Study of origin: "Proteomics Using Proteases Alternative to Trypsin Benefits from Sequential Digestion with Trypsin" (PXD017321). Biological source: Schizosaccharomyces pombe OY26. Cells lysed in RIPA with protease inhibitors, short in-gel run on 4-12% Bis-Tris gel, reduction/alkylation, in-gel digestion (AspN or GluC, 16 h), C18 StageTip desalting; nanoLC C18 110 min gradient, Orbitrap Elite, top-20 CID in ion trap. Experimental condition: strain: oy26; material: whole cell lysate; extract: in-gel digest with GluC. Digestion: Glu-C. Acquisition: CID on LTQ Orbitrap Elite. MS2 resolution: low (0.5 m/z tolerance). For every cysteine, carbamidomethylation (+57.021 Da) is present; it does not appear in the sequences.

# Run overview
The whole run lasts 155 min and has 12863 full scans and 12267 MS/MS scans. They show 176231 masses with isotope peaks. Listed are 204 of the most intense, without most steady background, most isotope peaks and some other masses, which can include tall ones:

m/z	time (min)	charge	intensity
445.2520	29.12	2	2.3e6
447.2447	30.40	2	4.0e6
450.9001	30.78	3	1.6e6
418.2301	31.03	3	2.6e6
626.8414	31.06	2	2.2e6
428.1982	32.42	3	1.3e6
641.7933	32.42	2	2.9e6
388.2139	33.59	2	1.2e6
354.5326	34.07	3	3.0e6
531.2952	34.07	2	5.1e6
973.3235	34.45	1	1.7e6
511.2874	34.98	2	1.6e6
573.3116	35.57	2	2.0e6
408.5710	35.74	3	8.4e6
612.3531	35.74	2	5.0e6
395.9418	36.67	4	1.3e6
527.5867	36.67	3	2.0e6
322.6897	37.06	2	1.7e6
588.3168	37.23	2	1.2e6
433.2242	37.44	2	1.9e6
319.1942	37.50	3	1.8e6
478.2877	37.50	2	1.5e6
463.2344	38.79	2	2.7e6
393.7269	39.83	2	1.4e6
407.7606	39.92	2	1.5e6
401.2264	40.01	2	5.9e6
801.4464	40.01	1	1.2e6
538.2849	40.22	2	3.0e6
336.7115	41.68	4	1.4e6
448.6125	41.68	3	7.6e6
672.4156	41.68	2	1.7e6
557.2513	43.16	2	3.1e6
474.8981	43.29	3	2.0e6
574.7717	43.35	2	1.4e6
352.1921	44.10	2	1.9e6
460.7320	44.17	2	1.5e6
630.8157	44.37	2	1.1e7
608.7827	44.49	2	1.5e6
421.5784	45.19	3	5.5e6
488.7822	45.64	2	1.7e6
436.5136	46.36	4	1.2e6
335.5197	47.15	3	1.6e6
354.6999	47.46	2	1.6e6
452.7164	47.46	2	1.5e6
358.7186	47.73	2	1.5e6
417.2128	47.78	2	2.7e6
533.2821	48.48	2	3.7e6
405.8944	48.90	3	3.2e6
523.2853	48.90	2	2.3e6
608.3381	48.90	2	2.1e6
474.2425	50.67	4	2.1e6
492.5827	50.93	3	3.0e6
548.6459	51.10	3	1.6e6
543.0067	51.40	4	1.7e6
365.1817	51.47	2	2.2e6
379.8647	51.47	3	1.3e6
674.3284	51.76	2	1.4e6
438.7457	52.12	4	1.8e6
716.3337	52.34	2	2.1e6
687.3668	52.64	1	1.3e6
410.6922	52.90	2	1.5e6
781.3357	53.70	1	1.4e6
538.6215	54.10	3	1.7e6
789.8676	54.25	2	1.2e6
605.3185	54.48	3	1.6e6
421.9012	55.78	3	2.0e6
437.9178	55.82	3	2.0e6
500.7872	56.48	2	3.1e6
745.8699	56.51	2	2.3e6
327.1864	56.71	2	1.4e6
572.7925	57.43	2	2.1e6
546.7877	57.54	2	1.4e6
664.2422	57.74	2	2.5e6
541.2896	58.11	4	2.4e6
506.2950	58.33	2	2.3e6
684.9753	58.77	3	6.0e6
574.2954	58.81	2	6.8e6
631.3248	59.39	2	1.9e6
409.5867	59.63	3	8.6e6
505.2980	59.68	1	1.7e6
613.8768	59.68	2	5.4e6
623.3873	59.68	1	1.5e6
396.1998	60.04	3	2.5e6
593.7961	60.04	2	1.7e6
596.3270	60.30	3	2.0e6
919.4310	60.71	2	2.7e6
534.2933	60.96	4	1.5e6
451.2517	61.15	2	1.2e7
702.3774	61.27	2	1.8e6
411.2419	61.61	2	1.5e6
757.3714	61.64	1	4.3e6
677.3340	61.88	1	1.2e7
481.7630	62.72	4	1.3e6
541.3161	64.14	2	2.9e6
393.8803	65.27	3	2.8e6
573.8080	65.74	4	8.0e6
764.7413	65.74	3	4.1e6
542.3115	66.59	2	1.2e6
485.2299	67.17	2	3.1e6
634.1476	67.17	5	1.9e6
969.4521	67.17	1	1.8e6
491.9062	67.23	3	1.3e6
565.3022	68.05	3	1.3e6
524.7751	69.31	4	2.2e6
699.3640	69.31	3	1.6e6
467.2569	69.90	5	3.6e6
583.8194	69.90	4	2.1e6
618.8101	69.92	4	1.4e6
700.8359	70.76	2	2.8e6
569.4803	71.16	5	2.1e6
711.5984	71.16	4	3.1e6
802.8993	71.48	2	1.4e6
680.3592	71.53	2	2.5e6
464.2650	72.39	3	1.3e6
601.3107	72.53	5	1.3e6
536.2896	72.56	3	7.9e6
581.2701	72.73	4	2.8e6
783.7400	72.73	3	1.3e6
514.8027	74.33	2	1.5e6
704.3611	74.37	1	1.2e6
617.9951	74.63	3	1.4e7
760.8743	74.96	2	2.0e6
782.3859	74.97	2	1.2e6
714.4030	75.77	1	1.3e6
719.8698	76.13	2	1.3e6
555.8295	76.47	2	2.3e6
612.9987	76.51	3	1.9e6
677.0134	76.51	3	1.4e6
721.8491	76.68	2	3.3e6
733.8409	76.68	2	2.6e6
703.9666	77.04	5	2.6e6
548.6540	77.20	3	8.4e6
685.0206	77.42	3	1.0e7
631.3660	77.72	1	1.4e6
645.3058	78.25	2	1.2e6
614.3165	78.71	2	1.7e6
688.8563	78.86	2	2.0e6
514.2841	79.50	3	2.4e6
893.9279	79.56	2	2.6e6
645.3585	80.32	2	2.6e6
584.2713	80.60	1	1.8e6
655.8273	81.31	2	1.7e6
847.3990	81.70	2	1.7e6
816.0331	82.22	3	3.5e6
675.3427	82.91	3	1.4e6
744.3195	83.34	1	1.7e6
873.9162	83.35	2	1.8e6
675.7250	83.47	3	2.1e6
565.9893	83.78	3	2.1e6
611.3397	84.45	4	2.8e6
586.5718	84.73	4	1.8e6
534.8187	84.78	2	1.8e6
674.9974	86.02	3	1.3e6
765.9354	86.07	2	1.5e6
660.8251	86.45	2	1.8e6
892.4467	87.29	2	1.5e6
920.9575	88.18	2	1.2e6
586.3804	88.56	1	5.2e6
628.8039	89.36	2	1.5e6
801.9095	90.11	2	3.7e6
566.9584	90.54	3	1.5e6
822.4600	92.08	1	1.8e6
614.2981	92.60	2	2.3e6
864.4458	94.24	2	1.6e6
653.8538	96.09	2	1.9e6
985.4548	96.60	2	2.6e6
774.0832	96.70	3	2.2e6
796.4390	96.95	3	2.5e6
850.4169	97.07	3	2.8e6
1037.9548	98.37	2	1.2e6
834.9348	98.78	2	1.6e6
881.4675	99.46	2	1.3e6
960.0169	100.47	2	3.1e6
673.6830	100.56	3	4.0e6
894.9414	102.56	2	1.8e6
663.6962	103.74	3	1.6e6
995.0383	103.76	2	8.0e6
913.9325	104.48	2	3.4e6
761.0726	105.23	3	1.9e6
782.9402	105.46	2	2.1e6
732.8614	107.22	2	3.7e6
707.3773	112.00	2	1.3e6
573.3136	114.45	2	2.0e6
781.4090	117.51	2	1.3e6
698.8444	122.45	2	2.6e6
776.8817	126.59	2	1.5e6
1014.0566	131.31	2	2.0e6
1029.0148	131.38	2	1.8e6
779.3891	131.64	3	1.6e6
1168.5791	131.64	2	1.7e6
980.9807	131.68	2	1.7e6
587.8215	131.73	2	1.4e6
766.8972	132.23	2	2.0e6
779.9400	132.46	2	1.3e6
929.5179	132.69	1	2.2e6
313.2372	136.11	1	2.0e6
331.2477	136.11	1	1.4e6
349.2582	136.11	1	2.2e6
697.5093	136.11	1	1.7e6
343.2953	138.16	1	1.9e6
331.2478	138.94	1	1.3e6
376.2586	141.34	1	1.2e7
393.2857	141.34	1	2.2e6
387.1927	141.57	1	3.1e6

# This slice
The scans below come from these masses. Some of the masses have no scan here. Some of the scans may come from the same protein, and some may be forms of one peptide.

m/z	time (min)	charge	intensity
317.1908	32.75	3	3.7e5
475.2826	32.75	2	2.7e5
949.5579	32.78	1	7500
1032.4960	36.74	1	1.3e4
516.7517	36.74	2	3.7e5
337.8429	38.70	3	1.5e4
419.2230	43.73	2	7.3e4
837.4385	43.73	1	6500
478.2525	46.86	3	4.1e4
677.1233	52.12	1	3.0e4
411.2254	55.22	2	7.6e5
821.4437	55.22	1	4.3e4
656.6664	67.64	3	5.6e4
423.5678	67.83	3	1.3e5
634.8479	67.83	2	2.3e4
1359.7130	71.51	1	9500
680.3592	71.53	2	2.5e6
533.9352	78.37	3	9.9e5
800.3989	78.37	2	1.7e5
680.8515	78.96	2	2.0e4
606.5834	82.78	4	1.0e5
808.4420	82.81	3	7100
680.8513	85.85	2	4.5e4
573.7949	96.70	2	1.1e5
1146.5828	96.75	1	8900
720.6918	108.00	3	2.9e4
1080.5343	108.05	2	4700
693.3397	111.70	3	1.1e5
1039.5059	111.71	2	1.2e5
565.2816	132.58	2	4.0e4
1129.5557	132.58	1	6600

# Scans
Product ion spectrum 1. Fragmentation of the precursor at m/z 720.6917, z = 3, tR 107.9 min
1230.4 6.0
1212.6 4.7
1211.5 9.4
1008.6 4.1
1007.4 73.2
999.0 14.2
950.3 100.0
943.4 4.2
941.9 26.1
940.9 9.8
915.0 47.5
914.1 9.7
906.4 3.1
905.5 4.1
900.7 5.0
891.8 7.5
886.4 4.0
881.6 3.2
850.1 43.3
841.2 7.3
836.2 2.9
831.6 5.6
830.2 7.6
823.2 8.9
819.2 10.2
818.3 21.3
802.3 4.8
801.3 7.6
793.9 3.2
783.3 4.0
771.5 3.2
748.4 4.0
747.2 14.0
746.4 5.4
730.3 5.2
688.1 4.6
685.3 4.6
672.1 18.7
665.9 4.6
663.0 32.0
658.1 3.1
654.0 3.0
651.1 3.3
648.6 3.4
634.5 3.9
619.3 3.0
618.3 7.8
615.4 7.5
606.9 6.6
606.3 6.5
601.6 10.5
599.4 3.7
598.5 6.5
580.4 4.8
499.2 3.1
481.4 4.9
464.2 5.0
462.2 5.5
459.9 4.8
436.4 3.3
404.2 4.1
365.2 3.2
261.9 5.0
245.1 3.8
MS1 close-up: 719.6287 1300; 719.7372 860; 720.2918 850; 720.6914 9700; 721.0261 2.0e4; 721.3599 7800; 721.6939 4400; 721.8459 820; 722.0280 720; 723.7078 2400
ID: QGLTVVACIGETLAEREANE (very strong, 99%)
Protein: Triosephosphate isomerase (tpi1, P07669)
Fragment matches: 245.1: y2-NH3; 462.2: y4; 499.2: b5; 580.4: b6-H2O; 598.5: b6; 615.4: b12(2+); 618.3: y5; 619.3: y5 isotope; 663.0: b13-H2O(2+); 672.1: b13(2+); 730.3: y6-NH3; 746.4: y13(2+); 747.2: y6; 748.4: y6 isotope; 818.3: y7; 819.2: y7 isotope; 831.6: y15(2+); 850.1: b16(2+); 940.9: b18-H2O(2+); 950.3: b18(2+); 1007.4: b19(2+); 1211.5: b12-H2O; 1212.6: b12-H2O isotope

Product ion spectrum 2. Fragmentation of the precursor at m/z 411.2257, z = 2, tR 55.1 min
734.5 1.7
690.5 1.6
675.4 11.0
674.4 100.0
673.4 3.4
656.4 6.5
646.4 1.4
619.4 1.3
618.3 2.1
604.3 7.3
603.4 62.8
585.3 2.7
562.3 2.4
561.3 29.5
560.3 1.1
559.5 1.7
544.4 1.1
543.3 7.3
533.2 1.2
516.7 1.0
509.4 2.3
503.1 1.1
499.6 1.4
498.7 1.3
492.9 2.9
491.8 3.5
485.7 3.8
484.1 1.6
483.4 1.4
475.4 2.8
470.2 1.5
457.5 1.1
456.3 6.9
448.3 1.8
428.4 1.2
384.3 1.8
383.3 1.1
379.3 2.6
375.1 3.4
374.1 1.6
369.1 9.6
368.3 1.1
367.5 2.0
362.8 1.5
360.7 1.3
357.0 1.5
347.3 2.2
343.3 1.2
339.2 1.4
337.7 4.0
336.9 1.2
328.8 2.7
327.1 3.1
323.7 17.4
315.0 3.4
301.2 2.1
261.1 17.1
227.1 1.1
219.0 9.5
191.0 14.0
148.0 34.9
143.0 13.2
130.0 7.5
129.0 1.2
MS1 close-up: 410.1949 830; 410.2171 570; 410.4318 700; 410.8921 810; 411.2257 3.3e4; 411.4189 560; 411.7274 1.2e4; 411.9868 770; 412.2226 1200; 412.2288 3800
ID: SMKTIIE (very strong, 99%)
Protein: Triosephosphate isomerase (tpi1, P07669)
Fragment matches: 148.0: y1; 191.0: a2; 219.0: b2; 261.1: y2; 347.3: b3; 475.4: y4; 543.3: b5-H2O; 544.4: b5-H2O isotope; 561.3: b5; 562.3: b5 isotope; 585.3: y5-H2O; 603.4: y5; 604.3: y5 isotope; 656.4: b6-H2O; 674.4: b6; 675.4: b6 isotope

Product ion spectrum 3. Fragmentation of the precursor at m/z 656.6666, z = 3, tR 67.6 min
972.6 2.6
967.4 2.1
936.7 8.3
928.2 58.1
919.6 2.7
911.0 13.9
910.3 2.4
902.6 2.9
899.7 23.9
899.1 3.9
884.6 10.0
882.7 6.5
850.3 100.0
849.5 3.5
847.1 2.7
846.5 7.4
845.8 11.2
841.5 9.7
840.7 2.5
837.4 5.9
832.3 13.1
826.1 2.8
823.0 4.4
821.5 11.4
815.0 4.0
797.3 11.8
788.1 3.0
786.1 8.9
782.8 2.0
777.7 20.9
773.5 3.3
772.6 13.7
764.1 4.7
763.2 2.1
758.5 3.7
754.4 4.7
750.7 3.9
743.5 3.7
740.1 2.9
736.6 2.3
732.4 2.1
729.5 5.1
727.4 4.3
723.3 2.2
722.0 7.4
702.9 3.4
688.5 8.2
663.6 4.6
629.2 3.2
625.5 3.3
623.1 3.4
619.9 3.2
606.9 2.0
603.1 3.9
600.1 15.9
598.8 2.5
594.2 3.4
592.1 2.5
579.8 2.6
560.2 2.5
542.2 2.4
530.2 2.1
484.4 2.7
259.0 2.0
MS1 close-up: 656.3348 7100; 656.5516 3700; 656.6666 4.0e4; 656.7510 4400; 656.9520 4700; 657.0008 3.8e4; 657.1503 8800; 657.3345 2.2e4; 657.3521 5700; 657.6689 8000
ID: IGVGAQNVFDKKNGAYTGE (very strong, 99%)
Protein: Triosephosphate isomerase (tpi1, P07669)
Fragment matches: 484.4: y9(2+); 600.1: y17(3+); 722.0: y13(2+); 786.1: y14(2+); 821.5: y15(2+); 832.3: b16(2+); 850.3: y16(2+); 899.7: y17(2+); 911.0: b18(2+); 928.2: y18(2+); 967.4: y9

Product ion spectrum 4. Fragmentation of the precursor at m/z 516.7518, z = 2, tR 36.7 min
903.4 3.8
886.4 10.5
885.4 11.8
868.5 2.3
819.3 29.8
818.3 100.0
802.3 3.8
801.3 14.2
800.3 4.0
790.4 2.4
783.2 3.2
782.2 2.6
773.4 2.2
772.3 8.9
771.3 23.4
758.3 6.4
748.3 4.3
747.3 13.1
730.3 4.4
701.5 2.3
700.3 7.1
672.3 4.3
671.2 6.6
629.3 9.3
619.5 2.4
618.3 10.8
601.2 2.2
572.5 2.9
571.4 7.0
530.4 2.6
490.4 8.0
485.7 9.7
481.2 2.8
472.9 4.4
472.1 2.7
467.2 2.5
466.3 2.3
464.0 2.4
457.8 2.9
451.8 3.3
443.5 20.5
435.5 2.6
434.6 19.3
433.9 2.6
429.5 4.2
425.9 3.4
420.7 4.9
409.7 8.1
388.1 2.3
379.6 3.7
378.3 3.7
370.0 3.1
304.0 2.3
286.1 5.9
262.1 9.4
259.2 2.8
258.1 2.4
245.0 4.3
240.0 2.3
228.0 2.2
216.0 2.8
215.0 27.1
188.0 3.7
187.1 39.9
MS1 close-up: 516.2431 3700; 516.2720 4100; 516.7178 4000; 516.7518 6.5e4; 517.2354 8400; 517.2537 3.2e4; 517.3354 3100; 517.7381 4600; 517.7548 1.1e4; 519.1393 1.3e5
Compared with scan 1, the neutral mass is about 1127.56 Da lighter. The peaks in common include that scan's y5, y6 and y7.
ID: TLAEREANE (very strong, 99%)
Protein: Triosephosphate isomerase (tpi1, P07669)
Fragment matches: 187.1: a2; 215.0: b2; 245.0: y2-NH3; 258.1: a3; 262.1: y2; 286.1: b3; 409.7: y7(2+); 601.2: y5-NH3; 618.3: y5; 700.3: b6; 701.5: b6 isotope; 730.3: y6-NH3; 747.3: y6; 748.3: y6 isotope; 771.3: b7; 772.3: b7 isotope; 800.3: y7-H2O; 801.3: y7-NH3; 802.3: y7-NH3 isotope; 818.3: y7; 819.3: y7 isotope; 885.4: b8

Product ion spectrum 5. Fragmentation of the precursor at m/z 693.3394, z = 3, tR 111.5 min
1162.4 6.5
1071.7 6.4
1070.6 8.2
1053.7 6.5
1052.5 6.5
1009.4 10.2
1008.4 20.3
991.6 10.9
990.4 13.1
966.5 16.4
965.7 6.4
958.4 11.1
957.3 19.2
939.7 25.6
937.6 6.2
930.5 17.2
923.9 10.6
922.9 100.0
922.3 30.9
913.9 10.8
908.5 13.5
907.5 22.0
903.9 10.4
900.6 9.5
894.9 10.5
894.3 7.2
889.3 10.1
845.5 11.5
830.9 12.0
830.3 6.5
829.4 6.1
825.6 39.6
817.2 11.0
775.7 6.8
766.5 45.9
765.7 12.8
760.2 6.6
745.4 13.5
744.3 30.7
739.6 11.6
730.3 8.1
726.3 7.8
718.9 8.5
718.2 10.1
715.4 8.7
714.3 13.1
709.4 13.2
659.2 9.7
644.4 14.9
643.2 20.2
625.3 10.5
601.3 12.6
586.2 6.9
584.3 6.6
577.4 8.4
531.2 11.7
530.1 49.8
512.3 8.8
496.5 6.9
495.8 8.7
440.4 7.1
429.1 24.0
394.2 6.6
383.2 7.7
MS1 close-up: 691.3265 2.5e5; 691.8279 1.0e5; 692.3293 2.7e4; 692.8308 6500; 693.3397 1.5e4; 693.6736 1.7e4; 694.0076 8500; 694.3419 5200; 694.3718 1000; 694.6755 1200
ID: NSAQSLIDAGITYTLTGHSE (very strong, 99%)
Protein: Triosephosphate isomerase (tpi1, P07669)
Fragment matches: 383.2: b4-H2O; 429.1: y4; 530.1: y5; 531.2: y5 isotope; 577.4: b12-H2O(2+); 586.2: b12(2+); 601.3: b6; 625.3: y12(2+); 643.2: y6; 709.4: b14-H2O(2+); 714.3: b7; 718.2: b14(2+); 726.3: y7-H2O; 730.3: y14-H2O(2+); 739.6: y14(2+); 744.3: y7; 745.4: y7 isotope; 825.6: b16(2+); 829.4: b8; 830.3: y16-H2O(2+); 903.9: y17(2+); 907.5: y8; 908.5: y8 isotope; 922.9: b18(2+); 966.5: b19(2+); 990.4: y9-H2O; 1008.4: y9; 1009.4: y9 isotope; 1052.5: b11-H2O; 1070.6: b11; 1071.7: b11 isotope

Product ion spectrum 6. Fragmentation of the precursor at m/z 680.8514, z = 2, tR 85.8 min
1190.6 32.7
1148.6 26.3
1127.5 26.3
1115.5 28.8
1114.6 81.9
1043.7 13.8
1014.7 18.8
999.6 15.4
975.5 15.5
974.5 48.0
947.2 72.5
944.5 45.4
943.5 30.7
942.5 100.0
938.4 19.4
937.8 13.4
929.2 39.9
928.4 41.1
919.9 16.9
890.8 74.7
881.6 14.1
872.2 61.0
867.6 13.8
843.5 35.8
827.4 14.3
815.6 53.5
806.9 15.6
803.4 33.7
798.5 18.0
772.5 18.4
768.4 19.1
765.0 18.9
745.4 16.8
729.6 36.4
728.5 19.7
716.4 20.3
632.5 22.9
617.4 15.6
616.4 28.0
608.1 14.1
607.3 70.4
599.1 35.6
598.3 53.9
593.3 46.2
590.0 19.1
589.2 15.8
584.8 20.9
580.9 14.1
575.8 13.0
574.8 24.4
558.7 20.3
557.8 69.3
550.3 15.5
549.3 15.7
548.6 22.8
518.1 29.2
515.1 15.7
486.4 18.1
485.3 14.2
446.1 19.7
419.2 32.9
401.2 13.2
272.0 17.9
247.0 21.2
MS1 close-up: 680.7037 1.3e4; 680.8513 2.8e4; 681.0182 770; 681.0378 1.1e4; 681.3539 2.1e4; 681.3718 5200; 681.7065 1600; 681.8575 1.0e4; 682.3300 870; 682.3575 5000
ID: GLN(deam)TTKLNVGDVE (strong, 95%)
Protein: Triosephosphate isomerase (tpi1, P07669)
Fragment matches: 247.0: y2; 419.2: y4; 518.1: y5; 557.8: b11(2+); 598.3: b6-H2O; 607.3: b12(2+); 616.4: b6; 745.4: y7; 843.5: b8; 942.5: b9; 943.5: b9 isotope; 974.5: y9; 975.5: y9 isotope; 999.6: b10; 1114.6: b11; 1115.5: b11 isotope; 1190.6: y11

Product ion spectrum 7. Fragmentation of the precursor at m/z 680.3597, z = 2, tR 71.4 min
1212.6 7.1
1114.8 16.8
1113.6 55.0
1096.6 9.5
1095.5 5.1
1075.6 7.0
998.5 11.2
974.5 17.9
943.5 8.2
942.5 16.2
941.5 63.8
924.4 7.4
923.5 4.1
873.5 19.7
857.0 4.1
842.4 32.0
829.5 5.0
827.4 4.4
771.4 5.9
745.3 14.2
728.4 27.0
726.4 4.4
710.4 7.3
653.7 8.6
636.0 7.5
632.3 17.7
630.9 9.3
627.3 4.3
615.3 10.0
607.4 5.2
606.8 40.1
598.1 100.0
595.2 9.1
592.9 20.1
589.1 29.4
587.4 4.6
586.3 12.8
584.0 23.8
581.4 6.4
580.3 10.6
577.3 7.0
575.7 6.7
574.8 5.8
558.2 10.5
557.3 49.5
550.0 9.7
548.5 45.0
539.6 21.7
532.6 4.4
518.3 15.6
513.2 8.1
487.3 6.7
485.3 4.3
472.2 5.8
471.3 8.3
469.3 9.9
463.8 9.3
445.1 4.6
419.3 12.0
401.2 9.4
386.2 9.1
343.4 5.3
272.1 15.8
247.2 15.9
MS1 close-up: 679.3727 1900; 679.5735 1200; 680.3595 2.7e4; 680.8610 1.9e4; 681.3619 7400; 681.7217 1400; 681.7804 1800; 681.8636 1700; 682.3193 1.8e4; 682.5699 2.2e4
Relative to scan 6, the neutral mass is about 0.98 Da lighter. The peaks in common include that scan's y2, y4, y5, y7 and y9.
ID: GLNTTKLNVGDVE (very strong, 99%)
Protein: Triosephosphate isomerase (tpi1, P07669)
Fragment matches: 247.2: y2; 386.2: b4; 401.2: y4-H2O; 419.3: y4; 469.3: b5-H2O; 471.3: b9(2+); 487.3: b5; 518.3: y5; 548.5: b11-H2O(2+); 557.3: b11(2+); 595.2: y11(2+); 606.8: b12(2+); 615.3: b6 or y6-NH3; 632.3: y6; 710.4: b7-H2O; 728.4: b7; 745.3: y7; 842.4: b8; 873.5: y8; 923.5: b9-H2O; 941.5: b9; 942.5: b9 isotope; 974.5: y9; 998.5: b10; 1075.6: y10; 1095.5: b11-H2O; 1096.6: b11-NH3; 1113.6: b11; 1212.6: b12

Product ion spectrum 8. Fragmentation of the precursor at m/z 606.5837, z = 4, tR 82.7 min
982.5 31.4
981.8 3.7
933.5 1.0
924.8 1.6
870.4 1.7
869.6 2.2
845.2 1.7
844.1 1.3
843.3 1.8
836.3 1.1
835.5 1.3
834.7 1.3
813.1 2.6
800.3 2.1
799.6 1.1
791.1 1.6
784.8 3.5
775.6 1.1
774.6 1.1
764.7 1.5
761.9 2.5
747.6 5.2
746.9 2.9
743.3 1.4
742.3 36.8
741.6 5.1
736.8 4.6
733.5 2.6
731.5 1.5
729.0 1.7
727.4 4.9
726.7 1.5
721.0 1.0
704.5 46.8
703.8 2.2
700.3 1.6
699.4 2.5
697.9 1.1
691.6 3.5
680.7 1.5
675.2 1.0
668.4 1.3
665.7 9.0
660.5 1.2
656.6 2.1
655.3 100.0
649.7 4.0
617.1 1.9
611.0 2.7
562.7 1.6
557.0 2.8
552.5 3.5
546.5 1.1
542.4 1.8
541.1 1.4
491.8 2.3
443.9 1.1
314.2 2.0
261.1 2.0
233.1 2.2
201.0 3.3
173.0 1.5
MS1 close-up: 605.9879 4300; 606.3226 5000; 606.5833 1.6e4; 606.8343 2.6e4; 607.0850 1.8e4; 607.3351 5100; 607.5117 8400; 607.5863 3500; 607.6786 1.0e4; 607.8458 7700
ID: TVIFPQNMYLITTRQQVKKD (very strong, 99%)
Protein: Triosephosphate isomerase (tpi1, P07669)
Fragment matches: 201.0: b2; 314.2: b3; 552.5: y9(2+); 655.3: y16(3+); 665.7: y11(2+); 704.5: y17(3+); 727.4: y6-H2O; 746.9: y12(2+); 761.9: b13(2+); 800.3: b7; 869.6: y14(2+)

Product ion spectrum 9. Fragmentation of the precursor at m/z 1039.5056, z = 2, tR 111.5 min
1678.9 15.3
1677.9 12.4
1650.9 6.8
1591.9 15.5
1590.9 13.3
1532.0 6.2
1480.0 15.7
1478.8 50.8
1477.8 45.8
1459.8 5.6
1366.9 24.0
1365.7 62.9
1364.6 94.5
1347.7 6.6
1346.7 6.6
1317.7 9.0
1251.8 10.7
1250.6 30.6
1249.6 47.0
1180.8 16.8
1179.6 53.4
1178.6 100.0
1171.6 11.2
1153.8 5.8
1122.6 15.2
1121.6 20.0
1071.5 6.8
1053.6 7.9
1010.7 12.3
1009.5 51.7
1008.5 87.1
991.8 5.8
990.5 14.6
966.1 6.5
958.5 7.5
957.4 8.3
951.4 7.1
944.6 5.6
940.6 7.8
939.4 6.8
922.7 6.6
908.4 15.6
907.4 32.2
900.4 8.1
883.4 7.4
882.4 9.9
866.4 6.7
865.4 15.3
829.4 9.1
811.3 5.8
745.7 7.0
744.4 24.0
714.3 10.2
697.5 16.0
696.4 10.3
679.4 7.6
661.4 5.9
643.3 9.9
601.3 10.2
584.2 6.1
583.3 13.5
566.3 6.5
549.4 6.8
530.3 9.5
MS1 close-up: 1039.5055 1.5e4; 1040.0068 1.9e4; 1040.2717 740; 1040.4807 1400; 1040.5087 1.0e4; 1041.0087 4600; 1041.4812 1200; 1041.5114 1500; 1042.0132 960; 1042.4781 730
Same neutral mass as scan 5, in a different charge state and at about the same time. Recurring here: scan 5's b7, b8, b19(2+), y5, y6, y7, y8 and y9.
ID: NSAQSLIDAGITYTLTGHSE (very strong, 99%)
Protein: Triosephosphate isomerase (tpi1, P07669)
Fragment matches: 530.3: y5; 583.3: b6-H2O; 601.3: b6; 643.3: y6; 696.4: b7-H2O; 697.5: b7-NH3; 714.3: b7; 744.4: y7; 811.3: b8-H2O; 829.4: b8; 882.4: b9-H2O; 900.4: b9; 907.4: y8; 908.4: y8 isotope; 939.4: b10-H2O; 957.4: b10; 966.1: b19(2+); 990.5: y9-H2O; 1008.5: y9; 1009.5: y9 isotope; 1053.6: b11-NH3; 1121.6: y10; 1122.6: y10 isotope; 1171.6: b12; 1178.6: y11; 1179.6: y11 isotope; 1249.6: y12; 1250.6: y12 isotope; 1317.7: b13-NH3; 1346.7: y13-H2O; 1347.7: y13-H2O isotope; 1364.6: y13; 1365.7: y13 isotope; 1459.8: y14-H2O; 1477.8: y14; 1478.8: y14 isotope; 1590.9: y15; 1591.9: y15 isotope; 1677.9: y16; 1678.9: a17

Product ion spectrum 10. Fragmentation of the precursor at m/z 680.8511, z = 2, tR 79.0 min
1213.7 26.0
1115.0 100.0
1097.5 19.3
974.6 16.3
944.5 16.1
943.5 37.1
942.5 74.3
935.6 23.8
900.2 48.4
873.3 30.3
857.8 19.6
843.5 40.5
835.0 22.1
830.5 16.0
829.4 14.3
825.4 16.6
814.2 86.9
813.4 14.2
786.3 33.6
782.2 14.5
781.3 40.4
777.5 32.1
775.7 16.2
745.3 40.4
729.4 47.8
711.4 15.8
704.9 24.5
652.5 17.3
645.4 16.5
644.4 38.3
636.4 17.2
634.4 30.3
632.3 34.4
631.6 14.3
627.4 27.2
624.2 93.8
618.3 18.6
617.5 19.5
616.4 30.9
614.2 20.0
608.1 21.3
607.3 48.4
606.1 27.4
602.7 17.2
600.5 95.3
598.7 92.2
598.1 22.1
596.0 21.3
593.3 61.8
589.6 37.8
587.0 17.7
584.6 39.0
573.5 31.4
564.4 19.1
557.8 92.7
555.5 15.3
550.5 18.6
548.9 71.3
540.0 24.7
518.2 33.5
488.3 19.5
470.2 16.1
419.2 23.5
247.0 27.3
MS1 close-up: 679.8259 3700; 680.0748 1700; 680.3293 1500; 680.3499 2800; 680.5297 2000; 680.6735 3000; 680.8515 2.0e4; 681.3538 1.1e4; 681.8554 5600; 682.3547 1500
The same precursor as scan 6, but 7 min earlier. Shared peaks include that scan's b8, b9, b11(2+), y2, y4, y5, y7 and y9.
ID: GLN(deam)TTKLNVGDVE (strong, 95%)
Protein: Triosephosphate isomerase (tpi1, P07669)
Fragment matches: 247.0: y2; 419.2: y4; 470.2: b5-H2O; 488.3: b5; 518.2: y5; 557.8: b11(2+); 596.0: y11(2+); 614.2: y6-H2O; 616.4: b6; 632.3: y6; 652.5: y12(2+); 711.4: b7-H2O; 729.4: b7; 745.3: y7; 825.4: b8-H2O; 843.5: b8; 873.3: y8; 942.5: b9; 943.5: b9 isotope; 974.6: y9; 1097.5: b11-NH3; 1213.7: b12

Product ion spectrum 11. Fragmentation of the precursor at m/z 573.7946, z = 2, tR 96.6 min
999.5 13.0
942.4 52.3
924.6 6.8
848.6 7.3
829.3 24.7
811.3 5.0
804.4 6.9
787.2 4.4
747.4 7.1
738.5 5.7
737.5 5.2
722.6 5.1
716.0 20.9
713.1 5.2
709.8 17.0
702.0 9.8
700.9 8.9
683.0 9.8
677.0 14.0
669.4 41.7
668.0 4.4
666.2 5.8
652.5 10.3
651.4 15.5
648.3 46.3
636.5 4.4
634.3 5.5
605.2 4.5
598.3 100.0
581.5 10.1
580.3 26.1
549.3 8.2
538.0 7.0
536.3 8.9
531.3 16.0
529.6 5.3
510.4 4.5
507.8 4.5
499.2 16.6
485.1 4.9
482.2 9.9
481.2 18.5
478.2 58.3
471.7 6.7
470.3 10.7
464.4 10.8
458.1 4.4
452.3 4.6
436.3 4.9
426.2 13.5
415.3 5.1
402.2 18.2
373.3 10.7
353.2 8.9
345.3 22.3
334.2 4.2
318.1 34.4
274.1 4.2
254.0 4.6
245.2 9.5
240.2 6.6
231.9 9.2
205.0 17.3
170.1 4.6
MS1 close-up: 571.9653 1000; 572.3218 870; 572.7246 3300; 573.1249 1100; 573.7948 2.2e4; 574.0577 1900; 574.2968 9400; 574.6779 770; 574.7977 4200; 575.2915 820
ID: QGLTVVACIGE (very strong, 99%)
Protein: Triosephosphate isomerase (tpi1, P07669)
Fragment matches: 205.0: y2; 318.1: y3; 478.2: y4; 481.2: b5-H2O; 499.2: b5; 531.3: y5-H2O; 580.3: b6-H2O; 581.5: b6-H2O isotope; 598.3: b6; 648.3: y6; 651.4: b7-H2O; 669.4: b7; 747.4: y7; 811.3: b8-H2O; 829.3: b8; 924.6: b9-H2O; 942.4: b9; 999.5: b10

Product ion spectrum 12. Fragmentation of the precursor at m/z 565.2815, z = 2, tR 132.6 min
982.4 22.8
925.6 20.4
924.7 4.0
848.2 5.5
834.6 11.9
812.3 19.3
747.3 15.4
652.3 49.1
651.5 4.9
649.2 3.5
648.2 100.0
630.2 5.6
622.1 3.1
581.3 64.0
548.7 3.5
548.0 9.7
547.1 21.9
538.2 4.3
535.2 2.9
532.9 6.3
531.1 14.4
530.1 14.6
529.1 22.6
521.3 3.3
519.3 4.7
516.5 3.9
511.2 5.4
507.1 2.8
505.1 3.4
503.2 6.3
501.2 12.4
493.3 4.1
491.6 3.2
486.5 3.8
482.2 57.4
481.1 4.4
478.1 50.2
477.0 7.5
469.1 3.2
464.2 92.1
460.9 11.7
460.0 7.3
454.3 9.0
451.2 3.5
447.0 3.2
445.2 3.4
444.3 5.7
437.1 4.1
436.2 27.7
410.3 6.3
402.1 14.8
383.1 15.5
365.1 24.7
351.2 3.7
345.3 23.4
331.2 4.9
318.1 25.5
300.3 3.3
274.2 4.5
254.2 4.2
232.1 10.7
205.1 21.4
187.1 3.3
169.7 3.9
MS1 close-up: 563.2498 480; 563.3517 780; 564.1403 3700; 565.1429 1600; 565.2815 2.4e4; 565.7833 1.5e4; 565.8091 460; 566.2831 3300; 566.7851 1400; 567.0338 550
Compared with scan 11, the neutral mass is about 17.03 Da lighter. Shared peaks include that scan's y2, y3, y4, y6 and y7. Moved by the same mass: that scan's b5 to 482.2, b6 to 581.3, b7 to 652.3, b8 to 812.3, b10 to 982.4.
ID: (pyro)-QGLTVVACIGE (very strong, 99%)
Protein: Triosephosphate isomerase (tpi1, P07669)
Fragment matches: 205.1: y2; 254.2: a3; 318.1: y3; 365.1: b4-H2O; 383.1: b4; 460.0: y4-H2O; 464.2: b5-H2O; 478.1: y4; 482.2: b5; 581.3: b6; 630.2: y6-H2O; 648.2: y6; 649.2: y6 isotope; 652.3: b7; 747.3: y7; 812.3: b8; 982.4: b10

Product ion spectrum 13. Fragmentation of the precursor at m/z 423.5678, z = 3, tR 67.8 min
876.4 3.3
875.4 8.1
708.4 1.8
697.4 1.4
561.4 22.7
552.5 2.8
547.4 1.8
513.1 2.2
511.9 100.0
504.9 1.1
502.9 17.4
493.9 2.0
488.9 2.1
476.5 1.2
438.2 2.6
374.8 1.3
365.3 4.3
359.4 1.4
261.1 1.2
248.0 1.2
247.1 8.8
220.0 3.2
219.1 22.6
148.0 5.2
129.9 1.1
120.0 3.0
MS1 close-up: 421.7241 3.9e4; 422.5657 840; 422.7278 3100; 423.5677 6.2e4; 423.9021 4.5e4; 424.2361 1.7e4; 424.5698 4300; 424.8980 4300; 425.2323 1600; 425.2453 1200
ID: FVADKTKFALE (very strong, 99%)
Protein: Triosephosphate isomerase (tpi1, P07669)
Fragment matches: 148.0: y1; 219.1: a2; 247.1: b2; 261.1: y2; 502.9: y9-H2O(2+); 511.9: y9(2+); 561.4: y10(2+) or b10(2+); 708.4: y6

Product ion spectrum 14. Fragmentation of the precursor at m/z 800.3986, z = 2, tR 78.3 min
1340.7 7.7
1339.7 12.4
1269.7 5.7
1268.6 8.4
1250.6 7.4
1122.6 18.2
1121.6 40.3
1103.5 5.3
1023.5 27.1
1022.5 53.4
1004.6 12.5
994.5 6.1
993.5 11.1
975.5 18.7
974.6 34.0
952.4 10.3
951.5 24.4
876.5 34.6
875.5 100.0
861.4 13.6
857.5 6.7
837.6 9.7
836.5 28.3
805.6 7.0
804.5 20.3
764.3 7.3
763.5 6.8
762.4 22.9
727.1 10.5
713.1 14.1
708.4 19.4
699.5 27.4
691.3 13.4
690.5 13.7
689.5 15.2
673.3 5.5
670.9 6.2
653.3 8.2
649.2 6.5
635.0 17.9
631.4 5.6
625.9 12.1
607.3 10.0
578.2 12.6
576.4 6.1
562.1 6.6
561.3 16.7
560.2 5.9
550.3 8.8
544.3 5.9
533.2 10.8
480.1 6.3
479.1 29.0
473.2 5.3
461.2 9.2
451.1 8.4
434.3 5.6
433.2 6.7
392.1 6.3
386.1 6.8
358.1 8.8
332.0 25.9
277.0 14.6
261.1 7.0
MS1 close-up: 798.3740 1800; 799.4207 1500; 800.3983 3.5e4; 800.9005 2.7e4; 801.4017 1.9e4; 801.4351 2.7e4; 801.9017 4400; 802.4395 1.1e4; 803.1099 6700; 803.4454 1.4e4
Against scan 13, this peptide measures about 331.10 Da heavier. The peaks in common include scan 13's y2 and y6. Shifted by that mass: that scan's b2 to 578.2 (b5 here).
ID: SDEFVADKTKFALE (very strong, 99%)
Protein: Triosephosphate isomerase (tpi1, P07669)
Fragment matches: 261.1: y2; 332.0: b3 or y3; 451.1: a4; 461.2: b4-H2O; 479.1: b4 or y4; 550.3: a5; 560.2: b5-H2O; 561.3: y10(2+) or b10(2+); 578.2: b5; 607.3: y5; 625.9: y11-H2O(2+) or b11-H2O(2+); 631.4: b6-H2O; 635.0: y11(2+) or b11(2+); 649.2: b6; 699.5: y12(2+); 708.4: y6; 727.1: b13(2+); 764.3: b7; 836.5: y7; 837.6: y7 isotope; 951.5: y8; 952.4: y8 isotope; 993.5: b9; 994.5: b9 isotope; 1004.6: y9-H2O; 1022.5: y9; 1023.5: y9 isotope; 1121.6: y10; 1122.6: y10 isotope; 1250.6: b11-H2O; 1268.6: b11 or y11; 1339.7: b12; 1340.7: b12 isotope

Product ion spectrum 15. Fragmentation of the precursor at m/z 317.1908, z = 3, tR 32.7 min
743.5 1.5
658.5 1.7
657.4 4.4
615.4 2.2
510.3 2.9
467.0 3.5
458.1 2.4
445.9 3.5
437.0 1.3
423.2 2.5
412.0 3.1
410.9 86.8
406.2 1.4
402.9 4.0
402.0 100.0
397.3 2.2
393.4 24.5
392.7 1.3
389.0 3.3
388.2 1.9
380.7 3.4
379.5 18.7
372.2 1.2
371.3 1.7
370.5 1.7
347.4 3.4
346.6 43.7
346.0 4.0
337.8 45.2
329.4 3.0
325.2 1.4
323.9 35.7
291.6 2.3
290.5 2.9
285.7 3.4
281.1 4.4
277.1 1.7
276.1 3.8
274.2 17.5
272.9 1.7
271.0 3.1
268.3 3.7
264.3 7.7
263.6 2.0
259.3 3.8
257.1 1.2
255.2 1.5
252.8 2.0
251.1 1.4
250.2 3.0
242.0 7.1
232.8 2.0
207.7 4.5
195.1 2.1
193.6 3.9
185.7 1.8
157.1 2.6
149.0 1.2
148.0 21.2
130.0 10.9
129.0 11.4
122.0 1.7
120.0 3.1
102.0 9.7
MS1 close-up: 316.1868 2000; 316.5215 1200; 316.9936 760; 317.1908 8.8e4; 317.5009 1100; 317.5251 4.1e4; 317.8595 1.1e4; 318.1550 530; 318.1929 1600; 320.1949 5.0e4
ID: RRTIFKE (very strong, 98%)
Protein: Triosephosphate isomerase (tpi1, P07669)
Fragment matches: 120.0: immonium F; 129.0: a1; 148.0: y1; 264.3: b4(2+); 276.1: y2; 337.8: b5(2+); 402.0: b6(2+); 423.2: y3

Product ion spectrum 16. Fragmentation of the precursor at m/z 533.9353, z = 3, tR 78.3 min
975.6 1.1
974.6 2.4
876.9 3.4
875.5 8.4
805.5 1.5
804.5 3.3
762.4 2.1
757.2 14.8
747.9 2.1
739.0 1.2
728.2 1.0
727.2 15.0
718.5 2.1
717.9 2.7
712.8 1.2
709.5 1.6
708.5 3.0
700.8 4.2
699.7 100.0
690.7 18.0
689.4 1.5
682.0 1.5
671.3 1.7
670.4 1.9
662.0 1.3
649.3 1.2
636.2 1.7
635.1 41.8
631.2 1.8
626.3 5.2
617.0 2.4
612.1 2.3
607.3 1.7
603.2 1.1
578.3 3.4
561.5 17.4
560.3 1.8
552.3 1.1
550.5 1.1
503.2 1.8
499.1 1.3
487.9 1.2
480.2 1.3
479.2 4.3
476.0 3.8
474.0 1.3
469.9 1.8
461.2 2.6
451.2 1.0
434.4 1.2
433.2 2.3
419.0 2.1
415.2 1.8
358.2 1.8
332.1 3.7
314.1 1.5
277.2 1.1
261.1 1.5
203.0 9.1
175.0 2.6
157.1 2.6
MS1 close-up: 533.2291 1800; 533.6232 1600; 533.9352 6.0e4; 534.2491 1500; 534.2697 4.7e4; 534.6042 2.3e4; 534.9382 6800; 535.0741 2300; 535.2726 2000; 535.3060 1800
Same neutral mass as scan 14, at another charge and at about the same time. Recurring here: that scan's b5, b13(2+), y6 and y12(2+).
ID: SDEFVADKTKFALE (very strong, 99%)
Protein: Triosephosphate isomerase (tpi1, P07669)
Fragment matches: 175.0: a2; 203.0: b2; 419.0: y7(2+); 561.5: y10(2+) or b10(2+); 578.3: b5; 635.1: y11(2+) or b11(2+); 690.7: y12-H2O(2+) or y12-NH3(2+); 699.7: y12(2+); 708.5: y6; 709.5: y6 isotope; 717.9: b13-H2O(2+); 727.2: b13(2+); 747.9: y13-H2O(2+); 757.2: y13(2+); 875.5: b8-NH3

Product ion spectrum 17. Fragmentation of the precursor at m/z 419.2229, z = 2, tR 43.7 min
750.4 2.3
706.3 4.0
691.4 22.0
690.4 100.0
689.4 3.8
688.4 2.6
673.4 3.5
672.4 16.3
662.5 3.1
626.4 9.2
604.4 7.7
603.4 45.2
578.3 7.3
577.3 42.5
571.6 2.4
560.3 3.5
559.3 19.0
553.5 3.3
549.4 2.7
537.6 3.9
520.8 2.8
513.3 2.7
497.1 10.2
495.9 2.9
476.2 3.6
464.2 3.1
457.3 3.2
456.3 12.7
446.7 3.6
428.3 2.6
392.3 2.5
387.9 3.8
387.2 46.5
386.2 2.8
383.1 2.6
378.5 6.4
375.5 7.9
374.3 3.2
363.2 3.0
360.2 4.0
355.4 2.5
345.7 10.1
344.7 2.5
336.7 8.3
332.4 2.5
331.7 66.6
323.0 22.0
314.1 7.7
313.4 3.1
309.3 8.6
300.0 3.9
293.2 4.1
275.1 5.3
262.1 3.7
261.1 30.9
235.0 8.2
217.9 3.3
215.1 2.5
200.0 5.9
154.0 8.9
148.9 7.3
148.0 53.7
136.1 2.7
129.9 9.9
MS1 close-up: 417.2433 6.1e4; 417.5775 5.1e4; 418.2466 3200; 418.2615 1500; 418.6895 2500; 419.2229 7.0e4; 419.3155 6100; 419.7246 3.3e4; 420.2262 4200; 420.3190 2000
Against scan 2, the neutral mass is about 15.99 Da heavier. Recurring here: that scan's y1, y2 and y5. Shifted by that mass: that scan's b2 to 235.0, b3 to 363.2, b5 to 577.3, b6 to 690.4.
ID: SM(ox)KTIIE (very strong, 99%)
Protein: Triosephosphate isomerase (tpi1, P07669)
Fragment matches: 148.0: y1; 235.0: b2; 261.1: y2; 345.7: b6(2+); 363.2: b3; 374.3: y3; 464.2: b4; 559.3: b5-H2O; 577.3: b5; 578.3: b5 isotope; 603.4: y5; 604.4: y5 isotope; 672.4: b6-H2O; 690.4: b6; 691.4: b6 isotope; 750.4: y6

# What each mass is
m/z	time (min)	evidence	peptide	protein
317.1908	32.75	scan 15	RRTIFKE	tpi1
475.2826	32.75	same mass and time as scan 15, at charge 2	RRTIFKE	tpi1
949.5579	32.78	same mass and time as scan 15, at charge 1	RRTIFKE	tpi1
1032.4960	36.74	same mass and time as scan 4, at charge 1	TLAEREANE	tpi1
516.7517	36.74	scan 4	TLAEREANE	tpi1
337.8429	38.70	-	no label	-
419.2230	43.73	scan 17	SM(ox)KTIIE	tpi1
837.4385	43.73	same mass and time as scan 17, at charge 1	SM(ox)KTIIE	tpi1
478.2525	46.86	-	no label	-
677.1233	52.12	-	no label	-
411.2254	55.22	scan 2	SMKTIIE	tpi1
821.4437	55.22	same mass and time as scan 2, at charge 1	SMKTIIE	tpi1
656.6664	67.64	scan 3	IGVGAQNVFDKKNGAYTGE	tpi1
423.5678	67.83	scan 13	FVADKTKFALE	tpi1
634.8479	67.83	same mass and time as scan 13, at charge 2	FVADKTKFALE	tpi1
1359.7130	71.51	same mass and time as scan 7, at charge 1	GLNTTKLNVGDVE	tpi1
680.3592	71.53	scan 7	GLNTTKLNVGDVE	tpi1
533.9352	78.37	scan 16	SDEFVADKTKFALE	tpi1
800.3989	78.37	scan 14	SDEFVADKTKFALE	tpi1
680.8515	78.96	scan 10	GLN(deam)TTKLNVGDVE	tpi1
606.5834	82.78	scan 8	TVIFPQNMYLITTRQQVKKD	tpi1
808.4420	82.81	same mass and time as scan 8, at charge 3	TVIFPQNMYLITTRQQVKKD	tpi1
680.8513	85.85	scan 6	GLN(deam)TTKLNVGDVE	tpi1
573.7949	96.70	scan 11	QGLTVVACIGE	tpi1
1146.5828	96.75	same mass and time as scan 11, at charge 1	QGLTVVACIGE	tpi1
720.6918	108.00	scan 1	QGLTVVACIGETLAEREANE	tpi1
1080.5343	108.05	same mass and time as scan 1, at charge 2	QGLTVVACIGETLAEREANE	tpi1
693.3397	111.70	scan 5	NSAQSLIDAGITYTLTGHSE	tpi1
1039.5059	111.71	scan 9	NSAQSLIDAGITYTLTGHSE	tpi1
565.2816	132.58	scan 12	(pyro)-QGLTVVACIGE	tpi1
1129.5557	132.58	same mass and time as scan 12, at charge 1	(pyro)-QGLTVVACIGE	tpi1

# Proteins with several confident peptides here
- Scans 1, 2, 3, 4, 5, 6, 7, 8, 9, 10, 11, 12, 13, 14, 15, 16 and 17: 11 peptides of Triosephosphate isomerase (tpi1, P07669). These scans cover residues 19-138 of its 249 residues.